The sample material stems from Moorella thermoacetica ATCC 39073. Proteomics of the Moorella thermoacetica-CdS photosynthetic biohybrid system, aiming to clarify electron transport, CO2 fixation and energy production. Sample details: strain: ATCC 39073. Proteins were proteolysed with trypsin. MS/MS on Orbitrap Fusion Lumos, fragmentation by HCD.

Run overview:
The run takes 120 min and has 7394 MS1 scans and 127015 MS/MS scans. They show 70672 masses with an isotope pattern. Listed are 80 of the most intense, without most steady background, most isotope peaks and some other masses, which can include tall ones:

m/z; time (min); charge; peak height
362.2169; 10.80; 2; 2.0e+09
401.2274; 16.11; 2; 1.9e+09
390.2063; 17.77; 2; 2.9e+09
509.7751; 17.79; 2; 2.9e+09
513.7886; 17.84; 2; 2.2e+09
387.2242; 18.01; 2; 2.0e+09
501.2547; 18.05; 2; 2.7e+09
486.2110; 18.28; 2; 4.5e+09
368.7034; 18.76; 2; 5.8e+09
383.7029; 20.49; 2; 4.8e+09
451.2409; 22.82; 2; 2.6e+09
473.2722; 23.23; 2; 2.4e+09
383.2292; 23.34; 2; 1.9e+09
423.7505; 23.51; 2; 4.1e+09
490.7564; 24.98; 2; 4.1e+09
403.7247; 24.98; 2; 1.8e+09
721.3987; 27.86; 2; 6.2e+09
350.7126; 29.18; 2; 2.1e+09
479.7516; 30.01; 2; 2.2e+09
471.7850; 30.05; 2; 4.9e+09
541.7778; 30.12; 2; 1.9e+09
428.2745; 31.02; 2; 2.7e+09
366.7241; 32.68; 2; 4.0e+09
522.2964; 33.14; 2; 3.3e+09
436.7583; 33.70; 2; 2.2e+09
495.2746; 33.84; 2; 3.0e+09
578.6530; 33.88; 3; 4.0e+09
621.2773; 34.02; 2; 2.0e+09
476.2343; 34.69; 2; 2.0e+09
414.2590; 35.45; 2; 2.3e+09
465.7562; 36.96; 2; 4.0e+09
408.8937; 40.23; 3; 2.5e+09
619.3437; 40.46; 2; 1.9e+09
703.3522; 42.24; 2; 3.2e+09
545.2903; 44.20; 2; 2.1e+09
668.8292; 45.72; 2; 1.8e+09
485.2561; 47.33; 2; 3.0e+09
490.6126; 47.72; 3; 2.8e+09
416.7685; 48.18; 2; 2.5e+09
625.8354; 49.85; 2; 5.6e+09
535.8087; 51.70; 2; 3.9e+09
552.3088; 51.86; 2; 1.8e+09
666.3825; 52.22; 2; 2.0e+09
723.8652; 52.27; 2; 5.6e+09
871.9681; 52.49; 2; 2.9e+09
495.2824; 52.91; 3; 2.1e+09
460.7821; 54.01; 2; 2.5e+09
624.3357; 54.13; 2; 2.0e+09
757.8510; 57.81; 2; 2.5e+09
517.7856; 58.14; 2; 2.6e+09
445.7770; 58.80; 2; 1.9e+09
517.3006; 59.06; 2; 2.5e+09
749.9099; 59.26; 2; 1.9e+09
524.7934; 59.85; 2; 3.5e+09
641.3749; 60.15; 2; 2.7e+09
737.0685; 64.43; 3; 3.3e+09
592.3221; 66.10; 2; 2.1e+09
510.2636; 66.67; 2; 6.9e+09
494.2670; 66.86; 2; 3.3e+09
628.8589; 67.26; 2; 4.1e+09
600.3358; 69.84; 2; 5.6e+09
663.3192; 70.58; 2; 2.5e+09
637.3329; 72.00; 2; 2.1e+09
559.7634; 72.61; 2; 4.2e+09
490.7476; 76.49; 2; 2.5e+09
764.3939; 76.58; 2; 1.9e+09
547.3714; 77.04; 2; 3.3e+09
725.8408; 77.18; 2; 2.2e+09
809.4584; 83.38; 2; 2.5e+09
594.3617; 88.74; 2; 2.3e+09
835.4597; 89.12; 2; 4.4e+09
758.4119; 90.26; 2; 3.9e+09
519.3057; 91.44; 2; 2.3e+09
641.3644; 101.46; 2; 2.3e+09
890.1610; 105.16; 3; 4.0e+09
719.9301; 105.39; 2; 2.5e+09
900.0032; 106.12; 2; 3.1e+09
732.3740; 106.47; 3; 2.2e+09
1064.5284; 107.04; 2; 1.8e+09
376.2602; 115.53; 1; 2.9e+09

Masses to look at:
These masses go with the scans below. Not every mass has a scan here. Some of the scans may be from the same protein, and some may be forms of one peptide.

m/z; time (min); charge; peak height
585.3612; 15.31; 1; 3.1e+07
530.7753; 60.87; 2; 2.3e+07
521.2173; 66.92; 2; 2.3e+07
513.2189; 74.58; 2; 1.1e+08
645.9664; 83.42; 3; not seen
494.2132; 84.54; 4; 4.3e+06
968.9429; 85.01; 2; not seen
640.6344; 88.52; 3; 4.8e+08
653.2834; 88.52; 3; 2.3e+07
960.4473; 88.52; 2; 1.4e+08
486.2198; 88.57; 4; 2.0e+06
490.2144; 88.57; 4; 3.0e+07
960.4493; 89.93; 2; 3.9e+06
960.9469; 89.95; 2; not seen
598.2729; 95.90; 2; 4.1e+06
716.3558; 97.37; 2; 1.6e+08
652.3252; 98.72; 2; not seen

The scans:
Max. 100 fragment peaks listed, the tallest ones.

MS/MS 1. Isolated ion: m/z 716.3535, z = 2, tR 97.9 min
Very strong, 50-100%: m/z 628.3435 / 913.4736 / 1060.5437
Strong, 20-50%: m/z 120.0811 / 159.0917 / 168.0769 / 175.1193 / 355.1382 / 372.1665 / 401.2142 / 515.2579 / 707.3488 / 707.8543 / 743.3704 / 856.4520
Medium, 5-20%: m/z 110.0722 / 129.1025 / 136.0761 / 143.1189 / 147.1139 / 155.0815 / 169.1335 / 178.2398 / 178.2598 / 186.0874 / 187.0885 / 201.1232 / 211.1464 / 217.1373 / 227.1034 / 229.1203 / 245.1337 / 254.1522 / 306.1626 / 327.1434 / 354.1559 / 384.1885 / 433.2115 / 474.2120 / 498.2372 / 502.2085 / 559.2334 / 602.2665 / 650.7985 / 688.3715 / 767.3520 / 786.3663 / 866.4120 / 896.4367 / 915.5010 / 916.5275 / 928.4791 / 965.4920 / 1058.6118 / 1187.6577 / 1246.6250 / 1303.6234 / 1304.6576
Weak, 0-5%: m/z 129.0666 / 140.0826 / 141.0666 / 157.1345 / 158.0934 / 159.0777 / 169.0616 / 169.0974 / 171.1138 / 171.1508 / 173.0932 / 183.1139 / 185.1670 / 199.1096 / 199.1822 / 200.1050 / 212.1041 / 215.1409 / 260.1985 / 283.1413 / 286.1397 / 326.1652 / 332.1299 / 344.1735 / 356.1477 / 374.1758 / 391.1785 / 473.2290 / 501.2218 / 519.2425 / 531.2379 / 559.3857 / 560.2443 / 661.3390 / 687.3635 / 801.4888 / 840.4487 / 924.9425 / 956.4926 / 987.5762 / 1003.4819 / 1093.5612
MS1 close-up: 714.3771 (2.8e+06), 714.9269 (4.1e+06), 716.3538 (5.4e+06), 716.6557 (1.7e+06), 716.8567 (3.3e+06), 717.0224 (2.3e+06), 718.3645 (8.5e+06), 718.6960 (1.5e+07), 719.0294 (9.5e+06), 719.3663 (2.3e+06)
Match: QGWFGLDINPER (confidence 0.99)
Source protein: Xylose isomerase (Moth_2026, Q2RGW7)
Fragment ions: 120.0811 = F immonium; 143.1189 = GL-CO internal; 158.0934 = a(2); 159.0917 = W immonium; 168.0769 = b(2)-H2O; 169.0616 = b(2)-NH3; 171.1138 = GL internal; 175.1193 = y(1); 186.0874 = b(2); 199.1096 = PE-CO internal; 201.1232 = LD-CO internal; 212.1041 = NP internal; 227.1034 = PE internal; 229.1203 = LD internal; 286.1397 = GLD internal; 344.1735 = a(3); 354.1559 = b(3)-H2O; 355.1382 = b(3)-NH3; 372.1665 = b(3); 384.1885 = y(3)-NH3; 391.1785 = GWF internal; 401.2142 = y(3); 433.2115 = FGLD internal; 498.2372 = y(4)-NH3; 501.2218 = b(4)-H2O; 502.2085 = b(4)-NH3; 515.2579 = y(4); 559.2334 = b(5)-NH3; 628.3435 = y(5); 707.3488 = parent-H2O²⁺; 707.8543 = parent-H2O²⁺ iso1; 743.3704 = y(6); 786.3663 = b(7)-H2O; 856.4520 = y(7); 913.4736 = y(8); 1060.5437 = y(9); 1246.6250 = y(10)

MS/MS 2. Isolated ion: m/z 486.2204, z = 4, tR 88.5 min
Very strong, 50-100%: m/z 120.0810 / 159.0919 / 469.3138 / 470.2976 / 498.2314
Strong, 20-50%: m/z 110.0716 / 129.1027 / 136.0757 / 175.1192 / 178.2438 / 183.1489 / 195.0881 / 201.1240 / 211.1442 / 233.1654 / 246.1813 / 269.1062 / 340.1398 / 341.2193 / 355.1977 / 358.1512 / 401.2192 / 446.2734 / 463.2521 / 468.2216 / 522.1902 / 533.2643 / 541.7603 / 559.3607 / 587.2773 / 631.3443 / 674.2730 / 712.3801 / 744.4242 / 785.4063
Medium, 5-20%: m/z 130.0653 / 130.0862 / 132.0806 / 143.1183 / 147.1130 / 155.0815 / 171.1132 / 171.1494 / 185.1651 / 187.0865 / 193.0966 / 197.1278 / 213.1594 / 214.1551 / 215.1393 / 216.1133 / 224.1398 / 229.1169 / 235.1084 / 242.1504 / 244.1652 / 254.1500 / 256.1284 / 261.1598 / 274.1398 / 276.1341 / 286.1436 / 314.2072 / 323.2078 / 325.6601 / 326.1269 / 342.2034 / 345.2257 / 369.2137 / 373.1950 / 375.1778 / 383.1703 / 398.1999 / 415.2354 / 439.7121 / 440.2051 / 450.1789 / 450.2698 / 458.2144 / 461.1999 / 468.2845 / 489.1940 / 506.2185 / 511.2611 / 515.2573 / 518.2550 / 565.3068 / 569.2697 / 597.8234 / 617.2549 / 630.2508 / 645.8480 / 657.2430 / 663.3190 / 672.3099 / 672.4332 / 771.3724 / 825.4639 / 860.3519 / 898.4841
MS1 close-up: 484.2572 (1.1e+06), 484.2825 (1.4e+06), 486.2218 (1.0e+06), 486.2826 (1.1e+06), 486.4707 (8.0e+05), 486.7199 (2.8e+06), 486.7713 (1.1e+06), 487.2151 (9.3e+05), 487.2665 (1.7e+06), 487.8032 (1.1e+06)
Compared with scan 1, the neutral mass is about 510.16 Da heavier. Shared peaks include that scan's y(1), y(3) and y(4).
Match: MHGYQGWFGLDINPER, carrying a sodium ion in place of a proton (+21.982 Da) at an undetermined site (confidence 0.90)
Source protein: Xylose isomerase (Moth_2026, Q2RGW7)
Fragment ions: 110.0716 = H immonium; 120.0810 = F immonium; 136.0757 = Y immonium; 159.0919 = W immonium; 175.1192 = y(1); 269.1062 = b(2); 326.1269 = b(3); 358.1512 = HGY internal; 401.2192 = y(3); 439.7121 = y(7)²⁺; 461.1999 = a(4); 489.1940 = b(4); 498.2314 = y(4)-NH3; 515.2573 = y(4); 541.7603 = y(9)²⁺; 617.2549 = b(5); 657.2430 = b(6)-NH3; 663.3190 = y(11)²⁺; 674.2730 = b(6); 860.3519 = b(7)

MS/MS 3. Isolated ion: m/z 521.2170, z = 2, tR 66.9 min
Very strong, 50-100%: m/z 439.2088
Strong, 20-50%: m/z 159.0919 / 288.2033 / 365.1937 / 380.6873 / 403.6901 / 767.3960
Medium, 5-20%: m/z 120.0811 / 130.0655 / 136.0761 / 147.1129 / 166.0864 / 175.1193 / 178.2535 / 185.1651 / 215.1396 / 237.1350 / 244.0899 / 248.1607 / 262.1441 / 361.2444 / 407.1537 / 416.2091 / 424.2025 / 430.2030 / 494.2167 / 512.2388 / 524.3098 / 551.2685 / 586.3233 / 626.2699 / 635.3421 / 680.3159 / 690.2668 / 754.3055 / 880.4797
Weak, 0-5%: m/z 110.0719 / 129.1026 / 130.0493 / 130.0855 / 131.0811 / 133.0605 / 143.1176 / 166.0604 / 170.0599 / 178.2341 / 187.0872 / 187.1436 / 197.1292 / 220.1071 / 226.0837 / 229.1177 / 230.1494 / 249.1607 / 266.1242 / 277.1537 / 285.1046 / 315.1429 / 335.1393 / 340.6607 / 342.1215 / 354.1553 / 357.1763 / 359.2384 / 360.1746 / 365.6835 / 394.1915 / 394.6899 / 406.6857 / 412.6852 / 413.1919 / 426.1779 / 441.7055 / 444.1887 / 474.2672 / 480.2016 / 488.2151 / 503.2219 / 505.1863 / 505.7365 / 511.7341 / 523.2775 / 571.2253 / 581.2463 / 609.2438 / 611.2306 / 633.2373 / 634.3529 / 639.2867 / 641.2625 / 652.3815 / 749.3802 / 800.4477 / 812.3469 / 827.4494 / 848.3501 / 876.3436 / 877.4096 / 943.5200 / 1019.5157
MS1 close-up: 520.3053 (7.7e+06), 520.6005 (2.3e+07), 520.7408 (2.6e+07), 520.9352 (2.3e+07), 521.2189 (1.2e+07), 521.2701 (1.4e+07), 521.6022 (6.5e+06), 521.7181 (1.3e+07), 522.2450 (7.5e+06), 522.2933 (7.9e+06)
Match: M(ox)HGYQGWF (confidence 0.75); or something else (confidence 0.25)
Source protein: Xylose isomerase (Moth_2026, Q2RGW7), if the peptide is right
Fragment ions: 110.0719 = H immonium; 120.0811 = F immonium; 136.0761 = Y immonium; 159.0919 = W immonium; 166.0864 = y(1); 244.0899 = b(4)-H2O²⁺; 285.1046 = b(2); 342.1215 = b(3); 505.1863 = b(4); 626.2699 = b(6)-CH4SO; 633.2373 = b(5); 690.2668 = b(6); 812.3469 = b(7)-CH4SO; 848.3501 = a(7); 876.3436 = b(7)

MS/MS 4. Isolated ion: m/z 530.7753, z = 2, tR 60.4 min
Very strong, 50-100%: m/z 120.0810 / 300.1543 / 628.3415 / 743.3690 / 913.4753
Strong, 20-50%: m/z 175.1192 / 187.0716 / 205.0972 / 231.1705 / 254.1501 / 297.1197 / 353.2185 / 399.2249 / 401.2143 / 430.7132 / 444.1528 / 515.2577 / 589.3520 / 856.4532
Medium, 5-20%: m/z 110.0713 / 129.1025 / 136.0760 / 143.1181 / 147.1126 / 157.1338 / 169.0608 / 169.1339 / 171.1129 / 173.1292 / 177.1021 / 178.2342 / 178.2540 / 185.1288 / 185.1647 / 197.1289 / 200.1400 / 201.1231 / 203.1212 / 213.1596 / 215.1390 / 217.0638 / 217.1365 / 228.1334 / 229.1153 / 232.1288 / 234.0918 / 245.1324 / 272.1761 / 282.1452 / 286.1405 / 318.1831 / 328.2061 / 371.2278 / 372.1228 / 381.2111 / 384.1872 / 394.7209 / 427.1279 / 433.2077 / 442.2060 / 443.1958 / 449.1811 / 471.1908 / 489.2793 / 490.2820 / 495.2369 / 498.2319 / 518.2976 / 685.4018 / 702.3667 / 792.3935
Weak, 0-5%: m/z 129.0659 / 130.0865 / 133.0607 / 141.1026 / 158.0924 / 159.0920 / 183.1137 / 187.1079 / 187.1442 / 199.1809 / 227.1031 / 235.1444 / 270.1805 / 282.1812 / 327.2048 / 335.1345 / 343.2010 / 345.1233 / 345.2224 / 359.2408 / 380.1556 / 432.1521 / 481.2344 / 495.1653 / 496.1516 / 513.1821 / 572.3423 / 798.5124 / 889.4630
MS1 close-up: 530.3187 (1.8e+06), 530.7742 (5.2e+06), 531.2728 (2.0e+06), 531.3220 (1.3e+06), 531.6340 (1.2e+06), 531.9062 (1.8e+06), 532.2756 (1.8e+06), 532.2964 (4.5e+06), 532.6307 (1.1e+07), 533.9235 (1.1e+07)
Against scan 1, this peptide measures about 371.16 Da lighter. Shared peaks include scan 1's y(1), y(3), y(4), y(5), y(6), y(7) and y(8).
Match: FGLDINPER (confidence 0.99)
Source protein: Xylose isomerase (Moth_2026, Q2RGW7)
Fragment ions: 120.0810 = F immonium; 158.0924 = y(1)-NH3; 175.1192 = y(1); 177.1021 = a(2); 205.0972 = b(2); 286.1405 = GLD internal; 318.1831 = b(3); 384.1872 = y(3)-NH3; 399.2249 = GLDI internal; 401.2143 = y(3); 433.2077 = b(4); 498.2319 = y(4)-NH3; 515.2577 = y(4); 628.3415 = y(5); 743.3690 = y(6); 856.4532 = y(7); 913.4753 = y(8)

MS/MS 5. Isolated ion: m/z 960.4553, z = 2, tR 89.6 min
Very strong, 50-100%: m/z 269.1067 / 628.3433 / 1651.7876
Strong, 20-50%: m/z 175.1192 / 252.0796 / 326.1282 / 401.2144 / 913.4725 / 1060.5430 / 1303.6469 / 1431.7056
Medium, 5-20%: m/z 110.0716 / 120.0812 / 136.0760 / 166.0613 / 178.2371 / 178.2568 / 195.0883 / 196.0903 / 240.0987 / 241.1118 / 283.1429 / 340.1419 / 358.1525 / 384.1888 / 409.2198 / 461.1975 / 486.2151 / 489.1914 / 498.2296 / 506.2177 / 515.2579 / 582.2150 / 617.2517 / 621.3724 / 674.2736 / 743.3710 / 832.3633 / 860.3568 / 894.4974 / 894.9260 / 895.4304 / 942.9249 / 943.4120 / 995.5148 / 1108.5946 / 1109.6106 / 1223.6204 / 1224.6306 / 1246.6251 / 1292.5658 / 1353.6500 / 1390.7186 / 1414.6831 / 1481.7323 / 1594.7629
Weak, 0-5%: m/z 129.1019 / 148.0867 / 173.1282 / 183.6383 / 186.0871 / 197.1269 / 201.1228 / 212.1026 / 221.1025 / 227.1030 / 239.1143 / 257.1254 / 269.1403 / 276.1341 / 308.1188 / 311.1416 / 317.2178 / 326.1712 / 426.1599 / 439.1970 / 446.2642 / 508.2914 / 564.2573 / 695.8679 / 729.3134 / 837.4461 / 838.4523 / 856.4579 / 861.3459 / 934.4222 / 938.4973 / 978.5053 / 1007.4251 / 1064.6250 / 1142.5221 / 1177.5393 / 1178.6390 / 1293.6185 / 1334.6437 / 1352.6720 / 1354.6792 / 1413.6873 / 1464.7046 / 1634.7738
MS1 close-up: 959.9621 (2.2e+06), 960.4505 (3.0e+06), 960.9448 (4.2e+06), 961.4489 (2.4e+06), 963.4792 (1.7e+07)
Relative to scan 2, the neutral mass is about 21.96 Da lighter. The peaks in common include that scan's b(3), b(4), b(5), b(6), b(7), y(1), y(3) and y(4).
Match: MHGYQGWFGLDINPER (confidence 0.90)
Source protein: Xylose isomerase (Moth_2026, Q2RGW7)
Fragment ions: 110.0716 = H immonium; 120.0812 = F immonium; 136.0760 = Y immonium; 175.1192 = y(1); 186.0871 = QG internal; 195.0883 = HG internal; 212.1026 = NP internal; 227.1030 = PE internal; 241.1118 = a(2); 269.1067 = b(2); 308.1188 = b(3)-H2O; 326.1282 = b(3); 358.1525 = HGY internal; 384.1888 = y(3)-NH3; 401.2144 = y(3); 461.1975 = a(4); 489.1914 = b(4); 498.2296 = y(4)-NH3; 515.2579 = y(4); 617.2517 = b(5); 628.3433 = y(5); 674.2736 = b(6); 743.3710 = y(6); 832.3633 = a(7); 838.4523 = y(7)-H2O; 856.4579 = y(7); 860.3568 = b(7); 894.9260 = y(15)²⁺; 895.4304 = y(15)²⁺ iso1; 913.4725 = y(8); 1007.4251 = b(8); 1060.5430 = y(9); 1177.5393 = b(10); 1246.6251 = y(10); 1292.5658 = b(11); 1303.6469 = y(11); 1413.6873 = y(12)-H2O; 1414.6831 = y(12)-NH3; 1431.7056 = y(12); 1594.7629 = y(13); 1634.7738 = y(14)-NH3; 1651.7876 = y(14)

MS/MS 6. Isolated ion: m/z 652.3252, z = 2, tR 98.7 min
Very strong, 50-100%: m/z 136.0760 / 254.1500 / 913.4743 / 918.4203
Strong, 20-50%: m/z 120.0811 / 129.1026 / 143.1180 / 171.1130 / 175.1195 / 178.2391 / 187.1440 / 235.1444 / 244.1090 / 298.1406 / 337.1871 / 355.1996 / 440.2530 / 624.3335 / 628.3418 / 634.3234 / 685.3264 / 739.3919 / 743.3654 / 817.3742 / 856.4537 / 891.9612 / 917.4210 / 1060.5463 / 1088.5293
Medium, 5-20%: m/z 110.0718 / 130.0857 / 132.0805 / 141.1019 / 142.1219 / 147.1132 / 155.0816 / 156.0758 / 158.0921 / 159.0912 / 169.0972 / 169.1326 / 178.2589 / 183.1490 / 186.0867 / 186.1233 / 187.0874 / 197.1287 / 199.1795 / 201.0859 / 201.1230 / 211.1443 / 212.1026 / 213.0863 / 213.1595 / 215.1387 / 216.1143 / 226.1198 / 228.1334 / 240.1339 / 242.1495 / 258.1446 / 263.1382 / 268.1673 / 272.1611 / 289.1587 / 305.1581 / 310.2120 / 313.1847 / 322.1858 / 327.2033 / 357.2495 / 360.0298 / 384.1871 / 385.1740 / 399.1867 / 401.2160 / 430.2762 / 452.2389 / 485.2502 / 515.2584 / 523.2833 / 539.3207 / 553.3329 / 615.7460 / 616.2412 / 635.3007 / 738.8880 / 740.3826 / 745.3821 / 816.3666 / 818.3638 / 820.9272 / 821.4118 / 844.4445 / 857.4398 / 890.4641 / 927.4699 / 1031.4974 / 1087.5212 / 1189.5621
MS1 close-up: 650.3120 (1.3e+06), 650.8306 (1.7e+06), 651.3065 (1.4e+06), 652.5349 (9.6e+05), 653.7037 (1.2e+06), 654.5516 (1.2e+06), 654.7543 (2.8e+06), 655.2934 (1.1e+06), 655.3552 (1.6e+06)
Relative to scan 1, the neutral mass is about 128.06 Da lighter. Recurring here: scan 1's y(1), y(3), y(4), y(5), y(6), y(7), y(8) and y(9). Shifted by that mass: scan 1's b(3) to 244.1090 (b(2) here).
Match: GWFGLDINPER (confidence 0.99)
Source protein: Xylose isomerase (Moth_2026, Q2RGW7)
Fragment ions: 120.0811 = F immonium; 158.0921 = y(1)-NH3; 159.0912 = W immonium; 175.1195 = y(1); 216.1143 = a(2); 244.1090 = b(2); 384.1871 = y(3)-NH3; 401.2160 = y(3); 515.2584 = y(4); 628.3418 = y(5); 743.3654 = y(6); 856.4537 = y(7); 913.4743 = y(8); 1060.5463 = y(9)

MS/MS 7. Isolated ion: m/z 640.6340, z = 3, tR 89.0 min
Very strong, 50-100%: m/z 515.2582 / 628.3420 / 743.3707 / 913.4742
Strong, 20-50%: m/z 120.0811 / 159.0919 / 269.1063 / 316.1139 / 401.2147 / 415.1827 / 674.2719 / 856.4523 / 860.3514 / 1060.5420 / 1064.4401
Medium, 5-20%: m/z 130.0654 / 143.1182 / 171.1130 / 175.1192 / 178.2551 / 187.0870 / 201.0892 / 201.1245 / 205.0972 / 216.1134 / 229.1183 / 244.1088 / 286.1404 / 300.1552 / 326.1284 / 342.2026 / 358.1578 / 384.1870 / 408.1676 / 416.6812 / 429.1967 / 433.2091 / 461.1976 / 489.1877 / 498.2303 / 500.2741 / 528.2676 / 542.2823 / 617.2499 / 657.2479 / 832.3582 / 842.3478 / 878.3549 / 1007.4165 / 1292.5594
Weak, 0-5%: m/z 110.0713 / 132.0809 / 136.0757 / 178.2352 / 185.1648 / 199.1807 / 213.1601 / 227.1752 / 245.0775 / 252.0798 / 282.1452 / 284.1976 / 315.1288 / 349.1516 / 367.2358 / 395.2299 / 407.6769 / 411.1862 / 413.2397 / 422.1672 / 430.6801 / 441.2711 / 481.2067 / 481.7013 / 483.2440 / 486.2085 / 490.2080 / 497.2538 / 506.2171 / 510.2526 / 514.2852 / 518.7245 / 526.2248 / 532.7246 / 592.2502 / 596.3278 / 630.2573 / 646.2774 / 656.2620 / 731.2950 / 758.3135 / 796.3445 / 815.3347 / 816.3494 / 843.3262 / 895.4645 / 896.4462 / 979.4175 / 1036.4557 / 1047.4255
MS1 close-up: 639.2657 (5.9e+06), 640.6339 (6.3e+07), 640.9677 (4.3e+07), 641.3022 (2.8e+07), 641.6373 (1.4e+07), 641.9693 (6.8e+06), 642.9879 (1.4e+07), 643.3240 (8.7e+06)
The same neutral mass as scan 5, at another charge. Shared peaks include that scan's y(1), y(3), y(4), y(5), y(6), y(7), y(8) and y(9).
Match: MHGYQGWFGLDINPER (confidence 0.99)
Source protein: Xylose isomerase (Moth_2026, Q2RGW7)
Fragment ions: 110.0713 = H immonium; 120.0811 = F immonium; 136.0757 = Y immonium; 143.1182 = GL-CO internal; 159.0919 = W immonium; 171.1130 = GL internal; 175.1192 = y(1); 201.1245 = LD-CO internal; 205.0972 = FG internal; 216.1134 = GW-CO internal; 229.1183 = LD internal; 244.1088 = GW internal; 269.1063 = b(2); 286.1404 = GLD internal; 326.1284 = b(3); 342.2026 = LDI internal; 349.1516 = GYQ internal; 384.1870 = y(3)-NH3; 401.2147 = y(3); 422.1672 = b(7)-NH3²⁺; 430.6801 = b(7)²⁺; 433.2091 = FGLD internal; 461.1976 = a(4); 486.2085 = HGYQ internal; 489.1877 = b(4); 498.2303 = y(4)-NH3; 515.2582 = y(4); 532.7246 = b(9)²⁺; 617.2499 = b(5); 628.3420 = y(5); 646.2774 = a(6); 656.2620 = b(6)-H2O; 657.2479 = b(6)-NH3; 674.2719 = b(6); 743.3707 = y(6); 832.3582 = a(7); 842.3478 = b(7)-H2O; 843.3262 = b(7)-NH3; 856.4523 = y(7); 860.3514 = b(7); 895.4645 = y(8)-H2O; 896.4462 = y(8)-NH3; 913.4742 = y(8); 1007.4165 = b(8); 1060.5420 = y(9); 1064.4401 = b(9); 1292.5594 = b(11)

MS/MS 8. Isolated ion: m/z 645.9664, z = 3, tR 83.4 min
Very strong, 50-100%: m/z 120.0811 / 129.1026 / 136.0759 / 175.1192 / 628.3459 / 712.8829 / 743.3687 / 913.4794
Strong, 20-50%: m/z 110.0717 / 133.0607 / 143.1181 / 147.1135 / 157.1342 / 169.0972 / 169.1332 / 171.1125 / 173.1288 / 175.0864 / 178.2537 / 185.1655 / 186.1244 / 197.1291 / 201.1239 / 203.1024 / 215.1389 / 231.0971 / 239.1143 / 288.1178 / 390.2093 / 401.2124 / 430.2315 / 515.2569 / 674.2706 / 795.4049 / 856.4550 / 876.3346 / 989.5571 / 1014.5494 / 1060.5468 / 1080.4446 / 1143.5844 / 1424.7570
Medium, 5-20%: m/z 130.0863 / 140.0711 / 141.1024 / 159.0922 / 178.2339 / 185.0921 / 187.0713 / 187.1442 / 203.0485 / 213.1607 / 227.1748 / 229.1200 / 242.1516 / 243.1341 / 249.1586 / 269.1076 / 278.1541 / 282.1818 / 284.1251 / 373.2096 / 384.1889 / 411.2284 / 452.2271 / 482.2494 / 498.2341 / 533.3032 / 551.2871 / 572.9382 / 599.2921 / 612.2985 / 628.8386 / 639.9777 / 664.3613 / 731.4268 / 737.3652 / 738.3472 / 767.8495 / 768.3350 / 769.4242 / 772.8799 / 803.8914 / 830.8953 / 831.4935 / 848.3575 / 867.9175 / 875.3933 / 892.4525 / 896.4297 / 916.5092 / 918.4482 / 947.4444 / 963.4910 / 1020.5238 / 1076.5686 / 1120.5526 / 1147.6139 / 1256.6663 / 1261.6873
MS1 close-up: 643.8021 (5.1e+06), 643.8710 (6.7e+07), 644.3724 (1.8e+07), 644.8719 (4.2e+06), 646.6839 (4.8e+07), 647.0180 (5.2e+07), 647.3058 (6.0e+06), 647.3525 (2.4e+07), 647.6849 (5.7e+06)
Relative to scan 5, this peptide measures about 15.98 Da heavier. The peaks in common include scan 5's y(1), y(3), y(4), y(5), y(6), y(7), y(8) and y(9). Moved by the same mass: scan 5's b(7) to 876.3346.
Match: M(ox)HGYQGWFGLDINPER (confidence 0.55); or MHGYQGW(ox)FGLDINPER (confidence 0.40)
The fragments leave the site open.
Source protein: Xylose isomerase (Moth_2026, Q2RGW7)
Fragment ions, assuming the first: 110.0717 = H immonium; 120.0811 = F immonium; 136.0759 = Y immonium; 159.0922 = W immonium; 175.1192 = y(1); 384.1889 = y(3)-NH3; 401.2124 = y(3); 498.2341 = y(4)-NH3; 515.2569 = y(4); 628.3459 = y(5); 743.3687 = y(6); 768.3350 = b(13)²⁺; 848.3575 = a(7); 856.4550 = y(7); 876.3346 = b(7); 896.4297 = y(8)-NH3; 913.4794 = y(8); 1060.5468 = y(9); 1080.4446 = b(9)
Further peaks fit a co-eluting peptide: TEGIIPALESSHAVALAMK (3+), giving 147.1135 = y(1); 231.0971 = b(2); 278.1541 = y(2); 288.1178 = b(3); 1143.5844 = y(11); 1256.6663 = y(12); 1424.7570 = y(14)

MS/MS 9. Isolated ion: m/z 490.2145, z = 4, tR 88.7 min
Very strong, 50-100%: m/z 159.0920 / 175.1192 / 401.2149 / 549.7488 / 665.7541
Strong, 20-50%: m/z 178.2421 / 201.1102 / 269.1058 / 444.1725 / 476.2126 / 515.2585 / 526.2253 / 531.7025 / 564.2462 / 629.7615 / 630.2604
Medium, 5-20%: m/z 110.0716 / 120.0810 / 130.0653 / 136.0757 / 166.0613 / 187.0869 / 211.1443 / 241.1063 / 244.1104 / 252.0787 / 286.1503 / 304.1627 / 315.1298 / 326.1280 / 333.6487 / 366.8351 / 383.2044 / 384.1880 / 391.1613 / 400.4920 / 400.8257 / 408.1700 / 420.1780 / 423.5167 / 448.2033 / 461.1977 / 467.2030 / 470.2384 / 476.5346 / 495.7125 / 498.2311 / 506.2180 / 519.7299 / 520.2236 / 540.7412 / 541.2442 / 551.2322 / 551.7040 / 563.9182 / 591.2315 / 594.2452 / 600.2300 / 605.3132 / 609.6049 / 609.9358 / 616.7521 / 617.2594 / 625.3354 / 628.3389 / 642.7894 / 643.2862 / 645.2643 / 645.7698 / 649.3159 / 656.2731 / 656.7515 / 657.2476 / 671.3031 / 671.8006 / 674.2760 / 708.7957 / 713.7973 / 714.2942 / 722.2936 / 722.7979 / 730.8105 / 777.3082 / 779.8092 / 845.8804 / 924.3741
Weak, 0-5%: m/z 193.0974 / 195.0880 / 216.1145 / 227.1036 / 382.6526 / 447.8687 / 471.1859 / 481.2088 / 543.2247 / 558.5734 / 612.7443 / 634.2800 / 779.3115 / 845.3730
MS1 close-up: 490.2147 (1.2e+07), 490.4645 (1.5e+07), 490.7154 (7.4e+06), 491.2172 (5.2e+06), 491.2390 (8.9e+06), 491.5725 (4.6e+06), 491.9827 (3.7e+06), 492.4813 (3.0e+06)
Compared with scan 5, this peptide measures about 37.93 Da heavier. Shared peaks include scan 5's b(2), b(3), b(5), b(6), y(1), y(3), y(4) and y(5).
Match: MHGYQGWFGLDINPER with a calcium ion in place of two protons (+37.947 Da); the site is not settled (confidence 0.90)
Source protein: Xylose isomerase (Moth_2026, Q2RGW7)
Fragment ions: 110.0716 = H immonium; 120.0810 = F immonium; 136.0757 = Y immonium; 159.0920 = W immonium; 175.1192 = y(1); 195.0880 = HG internal; 201.1102 = y(3)²⁺; 216.1145 = GW-CO internal; 227.1036 = PE internal; 244.1104 = GW internal; 269.1058 = b(2); 286.1503 = y(2)-H2O; 304.1627 = y(2); 326.1280 = b(3); 382.6526 = y(6)-NH3²⁺; 383.2044 = y(3)-H2O; 384.1880 = y(3)-NH3; 391.1613 = y(6)²⁺; 401.2149 = y(3); 467.2030 = y(8)-H2O²⁺; 471.1859 = b(4)-H2O; 476.2126 = y(8)²⁺; 498.2311 = y(4)-NH3; 515.2585 = y(4); 540.7412 = y(9)-H2O²⁺; 541.2442 = y(9)-NH3²⁺; 549.7488 = y(9)²⁺; 600.2300 = b(5)-NH3; 609.6049 = y(15)³⁺; 609.9358 = y(15)³⁺ iso1; 617.2594 = b(5); 628.3389 = y(5); 634.2800 = y(10)-NH3²⁺; 642.7894 = y(10)²⁺; 643.2862 = y(10)²⁺ iso1; 656.2731 = b(6)-H2O; 656.7515 = b(11)-H2O²⁺; 657.2476 = b(6)-NH3; 665.7541 = b(11)²⁺; 671.3031 = y(11)²⁺; 671.8006 = y(11)²⁺ iso1; 674.2760 = b(6); 722.2936 = b(12)²⁺; 722.7979 = b(12)²⁺ iso1; 779.3115 = b(13)²⁺; 779.8092 = b(13)²⁺ iso1; 845.3730 = y(14)²⁺; 845.8804 = y(14)²⁺ iso1

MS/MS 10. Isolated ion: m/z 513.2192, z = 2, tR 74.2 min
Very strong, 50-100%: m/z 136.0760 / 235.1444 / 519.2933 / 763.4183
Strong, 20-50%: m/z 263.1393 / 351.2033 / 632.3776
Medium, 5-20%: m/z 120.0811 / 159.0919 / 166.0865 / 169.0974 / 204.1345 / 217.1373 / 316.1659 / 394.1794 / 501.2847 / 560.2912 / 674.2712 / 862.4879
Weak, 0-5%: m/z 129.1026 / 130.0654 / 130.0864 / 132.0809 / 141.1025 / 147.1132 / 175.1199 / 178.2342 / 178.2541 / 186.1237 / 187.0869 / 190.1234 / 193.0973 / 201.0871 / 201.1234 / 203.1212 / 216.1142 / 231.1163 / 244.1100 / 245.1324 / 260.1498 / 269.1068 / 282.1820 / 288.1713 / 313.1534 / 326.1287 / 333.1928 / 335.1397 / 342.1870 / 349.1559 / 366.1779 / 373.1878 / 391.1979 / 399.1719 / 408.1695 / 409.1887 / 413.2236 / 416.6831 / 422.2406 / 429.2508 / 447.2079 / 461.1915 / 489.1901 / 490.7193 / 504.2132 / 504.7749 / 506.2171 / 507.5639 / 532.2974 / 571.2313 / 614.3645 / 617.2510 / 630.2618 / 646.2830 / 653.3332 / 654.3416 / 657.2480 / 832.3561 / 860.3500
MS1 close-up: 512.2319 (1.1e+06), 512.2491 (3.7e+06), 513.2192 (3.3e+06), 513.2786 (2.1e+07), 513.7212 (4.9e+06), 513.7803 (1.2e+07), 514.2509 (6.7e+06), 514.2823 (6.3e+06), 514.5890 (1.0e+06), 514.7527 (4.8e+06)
Relative to scan 7, this peptide measures about 894.46 Da lighter. Recurring here: that scan's b(2), b(3), b(4), b(5), b(6) and b(7). Moved by the same mass: scan 7's y(9) to 166.0865 (y(1) here).
Match: MHGYQGWF (confidence 0.55); or something else (confidence 0.45)
Source protein: Xylose isomerase (Moth_2026, Q2RGW7), if the peptide is right
Fragment ions: 120.0811 = F immonium; 136.0760 = Y immonium; 159.0919 = W immonium; 166.0865 = y(1); 269.1068 = b(2); 326.1287 = b(3); 409.1887 = y(3); 489.1901 = b(4); 504.2132 = parent-H2O²⁺; 617.2510 = b(5); 657.2480 = b(6)-NH3; 674.2712 = b(6); 832.3561 = a(7); 860.3500 = b(7)

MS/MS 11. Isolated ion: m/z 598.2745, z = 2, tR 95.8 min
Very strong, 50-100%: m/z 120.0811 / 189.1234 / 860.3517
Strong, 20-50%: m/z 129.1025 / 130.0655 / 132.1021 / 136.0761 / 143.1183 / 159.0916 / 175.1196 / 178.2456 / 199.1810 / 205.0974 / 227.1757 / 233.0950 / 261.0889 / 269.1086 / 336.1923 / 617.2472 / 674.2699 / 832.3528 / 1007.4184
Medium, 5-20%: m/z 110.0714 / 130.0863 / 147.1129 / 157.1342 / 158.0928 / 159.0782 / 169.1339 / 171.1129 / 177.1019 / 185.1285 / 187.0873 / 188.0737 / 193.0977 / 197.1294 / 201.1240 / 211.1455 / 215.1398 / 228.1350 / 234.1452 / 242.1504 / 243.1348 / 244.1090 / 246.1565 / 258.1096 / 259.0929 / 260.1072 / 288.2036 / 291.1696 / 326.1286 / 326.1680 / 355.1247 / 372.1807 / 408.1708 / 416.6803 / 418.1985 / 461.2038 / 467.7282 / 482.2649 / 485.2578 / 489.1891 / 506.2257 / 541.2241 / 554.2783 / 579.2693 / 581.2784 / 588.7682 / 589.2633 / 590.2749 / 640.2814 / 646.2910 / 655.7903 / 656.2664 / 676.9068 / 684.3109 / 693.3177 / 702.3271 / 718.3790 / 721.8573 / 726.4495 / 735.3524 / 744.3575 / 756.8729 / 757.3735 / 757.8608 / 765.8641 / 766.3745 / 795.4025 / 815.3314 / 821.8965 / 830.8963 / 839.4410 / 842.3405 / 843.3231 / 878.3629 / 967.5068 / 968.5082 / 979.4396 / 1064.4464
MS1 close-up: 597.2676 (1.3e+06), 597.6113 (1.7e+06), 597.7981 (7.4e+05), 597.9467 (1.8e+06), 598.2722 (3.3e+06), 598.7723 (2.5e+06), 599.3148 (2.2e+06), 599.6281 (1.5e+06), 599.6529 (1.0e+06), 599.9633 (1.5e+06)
Relative to scan 7, this peptide measures about 724.35 Da lighter. The peaks in common include that scan's b(2), b(3), b(4), b(5), b(6), b(7), b(8) and b(9). Shifted by that mass: that scan's y(7) to 132.1021 (y(1) here), y(8) to 189.1234 (y(2) here), y(9) to 336.1923 (y(3) here).
Match: MHGYQGWFGL (confidence 0.99)
Source protein: Xylose isomerase (Moth_2026, Q2RGW7)
Fragment ions: 110.0714 = H immonium; 120.0811 = F immonium; 132.1021 = y(1); 136.0761 = Y immonium; 159.0916 = W immonium; 171.1129 = y(2)-H2O; 189.1234 = y(2); 269.1086 = b(2); 326.1286 = b(3); 336.1923 = y(3); 489.1891 = b(4); 589.2633 = parent-H2O²⁺; 617.2472 = b(5); 656.2664 = b(6)-H2O; 674.2699 = b(6); 832.3528 = a(7); 842.3405 = b(7)-H2O; 843.3231 = b(7)-NH3; 860.3517 = b(7); 1007.4184 = b(8); 1064.4464 = b(9)

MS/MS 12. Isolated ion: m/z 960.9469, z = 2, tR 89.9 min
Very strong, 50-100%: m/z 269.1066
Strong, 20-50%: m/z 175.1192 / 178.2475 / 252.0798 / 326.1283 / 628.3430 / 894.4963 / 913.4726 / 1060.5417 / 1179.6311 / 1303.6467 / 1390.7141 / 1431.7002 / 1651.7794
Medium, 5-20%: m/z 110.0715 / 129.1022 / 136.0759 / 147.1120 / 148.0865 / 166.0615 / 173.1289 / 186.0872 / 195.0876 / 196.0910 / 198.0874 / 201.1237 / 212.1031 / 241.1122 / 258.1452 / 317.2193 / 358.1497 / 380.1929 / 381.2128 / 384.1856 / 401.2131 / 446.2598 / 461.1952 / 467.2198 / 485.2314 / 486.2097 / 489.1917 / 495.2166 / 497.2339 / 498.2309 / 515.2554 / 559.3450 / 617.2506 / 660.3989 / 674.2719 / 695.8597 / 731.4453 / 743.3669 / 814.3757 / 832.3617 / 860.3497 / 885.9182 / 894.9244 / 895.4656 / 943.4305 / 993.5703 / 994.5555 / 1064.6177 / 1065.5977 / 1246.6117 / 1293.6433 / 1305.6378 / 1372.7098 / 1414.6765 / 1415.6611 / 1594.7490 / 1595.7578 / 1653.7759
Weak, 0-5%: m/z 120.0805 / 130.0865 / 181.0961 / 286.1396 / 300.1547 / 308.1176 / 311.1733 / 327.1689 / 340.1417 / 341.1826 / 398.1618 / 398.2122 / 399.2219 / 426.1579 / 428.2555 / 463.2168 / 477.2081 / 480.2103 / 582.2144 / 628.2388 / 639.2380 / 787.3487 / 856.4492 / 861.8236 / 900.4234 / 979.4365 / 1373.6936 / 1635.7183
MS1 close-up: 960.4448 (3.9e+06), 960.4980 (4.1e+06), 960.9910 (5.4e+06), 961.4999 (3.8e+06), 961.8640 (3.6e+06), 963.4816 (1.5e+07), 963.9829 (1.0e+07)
Match: MHGYQGWFGLDINPER as its M+1 isotope (confidence 0.99)
Source protein: Xylose isomerase (Moth_2026, Q2RGW7)
Fragment ions: 110.0715 = H immonium; 120.0805 = F immonium; 136.0759 = Y immonium; 175.1192 = y(1); 186.0872 = QG internal; 195.0876 = HG internal; 212.1031 = NP internal; 241.1122 = a(2); 269.1066 = b(2); 286.1396 = GLD internal; 308.1176 = b(3)-H2O; 326.1283 = b(3); 358.1497 = HGY internal; 384.1856 = y(3)-NH3; 399.2219 = GLDI internal; 401.2131 = y(3); 461.1952 = a(4); 486.2097 = HGYQ internal; 489.1917 = b(4); 498.2309 = y(4)-NH3; 515.2554 = y(4); 617.2506 = b(5); 628.3430 = y(5); 674.2719 = b(6); 743.3669 = y(6); 856.4492 = y(7); 860.3497 = b(7); 885.9182 = y(15)-H2O²⁺; 894.9244 = y(15)²⁺; 895.4656 = y(8)-H2O; 913.4726 = y(8); 1060.5417 = y(9); 1246.6117 = y(10); 1303.6467 = y(11); 1414.6765 = y(12)-NH3; 1431.7002 = y(12); 1594.7490 = y(13); 1595.7578 = y(13) iso1; 1651.7794 = y(14)

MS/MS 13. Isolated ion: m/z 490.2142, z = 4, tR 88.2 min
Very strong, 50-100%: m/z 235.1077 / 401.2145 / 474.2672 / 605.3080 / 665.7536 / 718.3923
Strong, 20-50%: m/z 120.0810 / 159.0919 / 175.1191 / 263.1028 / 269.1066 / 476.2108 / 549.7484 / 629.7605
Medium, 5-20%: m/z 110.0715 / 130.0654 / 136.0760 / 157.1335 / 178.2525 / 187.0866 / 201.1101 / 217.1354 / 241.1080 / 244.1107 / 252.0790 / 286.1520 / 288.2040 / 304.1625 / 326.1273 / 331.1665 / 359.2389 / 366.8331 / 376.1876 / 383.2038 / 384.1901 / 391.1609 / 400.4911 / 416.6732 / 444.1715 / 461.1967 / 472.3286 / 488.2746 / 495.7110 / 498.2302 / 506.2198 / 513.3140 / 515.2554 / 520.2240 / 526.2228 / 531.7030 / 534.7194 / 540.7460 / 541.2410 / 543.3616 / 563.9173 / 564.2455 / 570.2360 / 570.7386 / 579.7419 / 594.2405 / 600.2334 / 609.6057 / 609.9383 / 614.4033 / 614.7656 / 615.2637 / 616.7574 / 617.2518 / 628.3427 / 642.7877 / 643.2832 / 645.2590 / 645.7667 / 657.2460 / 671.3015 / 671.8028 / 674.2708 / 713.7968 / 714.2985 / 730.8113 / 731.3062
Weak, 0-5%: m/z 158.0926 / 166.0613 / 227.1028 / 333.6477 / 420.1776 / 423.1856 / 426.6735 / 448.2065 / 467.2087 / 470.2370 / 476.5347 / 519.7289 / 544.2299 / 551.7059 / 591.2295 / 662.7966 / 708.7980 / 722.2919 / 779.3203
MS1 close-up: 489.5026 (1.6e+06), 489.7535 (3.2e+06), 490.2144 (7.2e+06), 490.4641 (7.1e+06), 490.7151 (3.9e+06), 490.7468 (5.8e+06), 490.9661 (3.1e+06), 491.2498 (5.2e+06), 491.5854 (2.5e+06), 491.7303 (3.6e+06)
The same precursor as scan 9 and at about the same time. Shared peaks include that scan's y(4), y(5), y(6)²⁺, y(8)²⁺, y(9)²⁺, y(10)²⁺, y(11)²⁺ and y(15)³⁺.
Match: MHGYQGWFGLDINPER with a calcium ion in place of two protons (+37.947 Da) (unlocalised) (confidence 0.90)
Source protein: Xylose isomerase (Moth_2026, Q2RGW7)
Fragment ions: 110.0715 = H immonium; 120.0810 = F immonium; 136.0760 = Y immonium; 158.0926 = y(1)-NH3; 159.0919 = W immonium; 175.1191 = y(1); 201.1101 = y(3)²⁺; 227.1028 = PE internal; 241.1080 = a(2); 269.1066 = b(2); 286.1520 = y(2)-H2O; 304.1625 = y(2); 326.1273 = b(3); 383.2038 = y(3)-H2O; 384.1901 = y(3)-NH3; 391.1609 = y(6)²⁺; 401.2145 = y(3); 423.1856 = y(14)⁴⁺; 467.2087 = y(8)-H2O²⁺; 476.2108 = y(8)²⁺; 498.2302 = y(4)-NH3; 515.2554 = y(4); 540.7460 = y(9)-H2O²⁺; 541.2410 = y(9)-NH3²⁺; 549.7484 = y(9)²⁺; 600.2334 = b(5)-NH3; 609.6057 = y(15)³⁺; 609.9383 = y(15)³⁺ iso1; 617.2518 = b(5); 628.3427 = y(5); 642.7877 = y(10)²⁺; 657.2460 = b(6)-NH3; 662.7966 = y(11)-NH3²⁺; 665.7536 = b(11)²⁺; 671.3015 = y(11)²⁺; 671.8028 = y(11)²⁺ iso1; 674.2708 = b(6); 722.2919 = b(12)²⁺; 779.3203 = b(13)²⁺

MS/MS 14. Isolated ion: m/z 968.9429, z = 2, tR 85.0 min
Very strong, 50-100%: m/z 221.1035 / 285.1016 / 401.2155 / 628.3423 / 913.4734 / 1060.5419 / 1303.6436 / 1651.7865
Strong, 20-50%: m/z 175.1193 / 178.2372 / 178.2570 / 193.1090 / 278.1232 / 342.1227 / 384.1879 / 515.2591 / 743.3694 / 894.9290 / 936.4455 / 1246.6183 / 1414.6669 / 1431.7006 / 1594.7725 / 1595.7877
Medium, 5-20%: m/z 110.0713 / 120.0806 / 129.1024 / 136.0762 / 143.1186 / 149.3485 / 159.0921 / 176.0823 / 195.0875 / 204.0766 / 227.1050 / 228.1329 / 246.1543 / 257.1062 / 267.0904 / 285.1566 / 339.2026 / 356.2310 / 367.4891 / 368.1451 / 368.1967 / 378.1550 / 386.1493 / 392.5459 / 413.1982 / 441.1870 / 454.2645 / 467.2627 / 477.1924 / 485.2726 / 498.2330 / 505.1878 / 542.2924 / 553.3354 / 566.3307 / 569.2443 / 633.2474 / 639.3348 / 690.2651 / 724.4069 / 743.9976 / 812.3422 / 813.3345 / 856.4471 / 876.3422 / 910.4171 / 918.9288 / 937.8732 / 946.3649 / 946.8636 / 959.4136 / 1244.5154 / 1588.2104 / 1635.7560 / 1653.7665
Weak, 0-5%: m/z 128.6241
Match: M(ox)HGYQGWFGLDINPER as its M+1 isotope (confidence 0.99)
Source protein: Xylose isomerase (Moth_2026, Q2RGW7)
Fragment ions: 110.0713 = H immonium; 120.0806 = F immonium; 136.0762 = Y immonium; 159.0921 = W immonium; 175.1193 = y(1); 195.0875 = HG internal; 221.1035 = b(2)-CH4SO; 227.1050 = PE internal; 228.1329 = IN internal; 257.1062 = a(2); 267.0904 = b(2)-H2O; 278.1232 = b(3)-CH4SO; 285.1016 = b(2); 342.1227 = b(3); 384.1879 = y(3)-NH3; 401.2155 = y(3); 441.1870 = b(4)-CH4SO; 477.1924 = a(4); 498.2330 = y(4)-NH3; 505.1878 = b(4); 515.2591 = y(4); 569.2443 = b(5)-CH4SO; 628.3423 = y(5); 633.2474 = b(5); 690.2651 = b(6); 743.3694 = y(6); 812.3422 = b(7)-CH4SO; 856.4471 = y(7); 876.3422 = b(7); 894.9290 = y(15)²⁺; 913.4734 = y(8); 936.4455 = parent-CH4SO²⁺; 959.4136 = b(8)-CH4SO; 1060.5419 = y(9); 1246.6183 = y(10); 1303.6436 = y(11); 1414.6669 = y(12)-NH3; 1431.7006 = y(12); 1594.7725 = y(13); 1595.7877 = y(13) iso1; 1651.7865 = y(14)

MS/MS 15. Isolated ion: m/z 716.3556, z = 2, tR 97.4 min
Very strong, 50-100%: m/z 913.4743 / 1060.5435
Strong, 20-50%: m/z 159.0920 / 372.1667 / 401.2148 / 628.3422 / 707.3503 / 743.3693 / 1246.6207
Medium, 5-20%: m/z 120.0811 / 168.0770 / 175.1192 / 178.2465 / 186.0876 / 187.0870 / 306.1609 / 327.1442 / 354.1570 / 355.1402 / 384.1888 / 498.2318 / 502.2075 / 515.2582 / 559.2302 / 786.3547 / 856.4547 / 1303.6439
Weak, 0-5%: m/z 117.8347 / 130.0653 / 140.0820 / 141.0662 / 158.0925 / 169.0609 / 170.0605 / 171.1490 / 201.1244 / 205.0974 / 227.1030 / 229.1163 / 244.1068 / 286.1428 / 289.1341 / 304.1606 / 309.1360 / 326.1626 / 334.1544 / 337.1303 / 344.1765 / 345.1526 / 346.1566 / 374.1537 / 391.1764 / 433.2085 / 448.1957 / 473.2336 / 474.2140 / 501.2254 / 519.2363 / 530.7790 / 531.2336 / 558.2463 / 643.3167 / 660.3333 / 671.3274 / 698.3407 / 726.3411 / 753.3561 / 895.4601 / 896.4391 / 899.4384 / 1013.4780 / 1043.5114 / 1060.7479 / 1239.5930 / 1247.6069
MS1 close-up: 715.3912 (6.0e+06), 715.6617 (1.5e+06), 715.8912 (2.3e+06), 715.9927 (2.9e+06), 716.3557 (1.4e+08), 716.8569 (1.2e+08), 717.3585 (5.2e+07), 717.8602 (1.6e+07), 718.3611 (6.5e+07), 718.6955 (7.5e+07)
The same precursor as scan 1. Shared peaks include scan 1's y(3), y(4), y(5), y(6), y(7), y(8), y(9) and y(10).
Match: QGWFGLDINPER (confidence 0.99)
Source protein: Xylose isomerase (Moth_2026, Q2RGW7)
Fragment ions: 120.0811 = F immonium; 158.0925 = a(2); 159.0920 = W immonium; 168.0770 = b(2)-H2O; 169.0609 = b(2)-NH3; 175.1192 = y(1); 186.0876 = b(2); 201.1244 = LD-CO internal; 205.0974 = FG internal; 227.1030 = PE internal; 229.1163 = LD internal; 244.1068 = GW internal; 286.1428 = GLD internal; 304.1606 = y(2); 306.1609 = WF-CO internal; 334.1544 = WF internal; 354.1570 = b(3)-H2O; 355.1402 = b(3)-NH3; 372.1667 = b(3); 384.1888 = y(3)-NH3; 391.1764 = GWF internal; 401.2148 = y(3); 433.2085 = FGLD internal; 448.1957 = GWFG internal; 498.2318 = y(4)-NH3; 501.2254 = b(4)-H2O; 502.2075 = b(4)-NH3; 515.2582 = y(4); 519.2363 = b(4); 530.7790 = y(9)²⁺; 558.2463 = b(5)-H2O; 559.2302 = b(5)-NH3; 628.3422 = y(5); 643.3167 = y(11)-H2O²⁺; 671.3274 = b(6)-H2O; 707.3503 = parent-H2O²⁺; 726.3411 = y(6)-NH3; 743.3693 = y(6); 786.3547 = b(7)-H2O; 856.4547 = y(7); 895.4601 = y(8)-H2O; 899.4384 = b(8)-H2O; 913.4743 = y(8); 1013.4780 = b(9)-H2O; 1043.5114 = y(9)-NH3; 1060.5435 = y(9); 1246.6207 = y(10); 1303.6439 = y(11)

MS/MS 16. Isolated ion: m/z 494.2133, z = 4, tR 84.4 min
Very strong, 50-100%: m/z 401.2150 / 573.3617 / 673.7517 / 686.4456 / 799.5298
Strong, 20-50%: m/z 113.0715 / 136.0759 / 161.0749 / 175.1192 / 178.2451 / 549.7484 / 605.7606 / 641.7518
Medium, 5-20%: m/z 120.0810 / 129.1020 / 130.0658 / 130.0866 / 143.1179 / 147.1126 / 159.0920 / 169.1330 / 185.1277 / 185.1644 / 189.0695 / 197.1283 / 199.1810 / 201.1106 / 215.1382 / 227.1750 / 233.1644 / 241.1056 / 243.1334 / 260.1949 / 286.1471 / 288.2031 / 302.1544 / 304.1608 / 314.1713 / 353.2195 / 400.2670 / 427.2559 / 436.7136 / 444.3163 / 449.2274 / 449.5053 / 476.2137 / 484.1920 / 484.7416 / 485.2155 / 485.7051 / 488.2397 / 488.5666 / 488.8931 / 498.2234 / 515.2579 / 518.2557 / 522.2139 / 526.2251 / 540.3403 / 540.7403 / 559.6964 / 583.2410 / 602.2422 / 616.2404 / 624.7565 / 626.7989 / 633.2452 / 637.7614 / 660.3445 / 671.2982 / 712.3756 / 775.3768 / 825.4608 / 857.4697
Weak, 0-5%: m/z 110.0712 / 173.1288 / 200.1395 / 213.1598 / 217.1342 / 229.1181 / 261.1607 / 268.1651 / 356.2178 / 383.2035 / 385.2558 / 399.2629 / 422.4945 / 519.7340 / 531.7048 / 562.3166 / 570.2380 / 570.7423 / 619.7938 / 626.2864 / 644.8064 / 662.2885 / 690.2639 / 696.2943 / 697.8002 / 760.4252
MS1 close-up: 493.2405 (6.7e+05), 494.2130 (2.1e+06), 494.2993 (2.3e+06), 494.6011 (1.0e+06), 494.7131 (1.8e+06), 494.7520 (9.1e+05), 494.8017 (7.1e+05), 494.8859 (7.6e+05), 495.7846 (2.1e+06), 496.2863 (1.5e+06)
Match: unassigned

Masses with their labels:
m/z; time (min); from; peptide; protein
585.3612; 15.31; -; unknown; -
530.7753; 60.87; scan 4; FGLDINPER; Xylose isomerase (Q2RGW7)
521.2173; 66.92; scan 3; M(ox)HGYQGWF (uncertain); Xylose isomerase (Q2RGW7), if the peptide is right
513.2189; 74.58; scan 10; MHGYQGWF (uncertain); Xylose isomerase (Q2RGW7), if the peptide is right
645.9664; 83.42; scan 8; M(ox)HGYQGWFGLDINPER (site uncertain); Xylose isomerase (Q2RGW7)
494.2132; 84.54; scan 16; unknown; -
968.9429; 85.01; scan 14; M(ox)HGYQGWFGLDINPER as its M+1 isotope; Xylose isomerase (Q2RGW7)
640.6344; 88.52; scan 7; MHGYQGWFGLDINPER; Xylose isomerase (Q2RGW7)
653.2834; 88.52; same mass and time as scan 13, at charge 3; MHGYQGWFGLDINPER with a calcium ion in place of two protons (+37.947 Da) (unlocalised); Xylose isomerase (Q2RGW7)
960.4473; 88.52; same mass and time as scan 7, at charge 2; MHGYQGWFGLDINPER; Xylose isomerase (Q2RGW7)
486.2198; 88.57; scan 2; MHGYQGWFGLDINPER plus a sodium ion in place of a proton (+21.982 Da), site not determined; Xylose isomerase (Q2RGW7)
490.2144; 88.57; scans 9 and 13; MHGYQGWFGLDINPER, carrying a calcium ion in place of two protons (+37.947 Da) at an undetermined site; Xylose isomerase (Q2RGW7)
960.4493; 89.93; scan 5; MHGYQGWFGLDINPER; Xylose isomerase (Q2RGW7)
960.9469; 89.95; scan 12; MHGYQGWFGLDINPER as its M+1 isotope; Xylose isomerase (Q2RGW7)
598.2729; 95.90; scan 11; MHGYQGWFGL; Xylose isomerase (Q2RGW7)
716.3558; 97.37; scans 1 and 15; QGWFGLDINPER; Xylose isomerase (Q2RGW7)
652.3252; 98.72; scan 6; GWFGLDINPER; Xylose isomerase (Q2RGW7)

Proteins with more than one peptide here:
- Scans 1, 2, 4, 5, 6, 7, 8, 9, 11, 12, 13, 14 and 15: 5 peptides of Xylose isomerase (Moth_2026, Q2RGW7). These scans cover residues 299-314 of its 380 residues. Scans 3 and 10 may belong here too.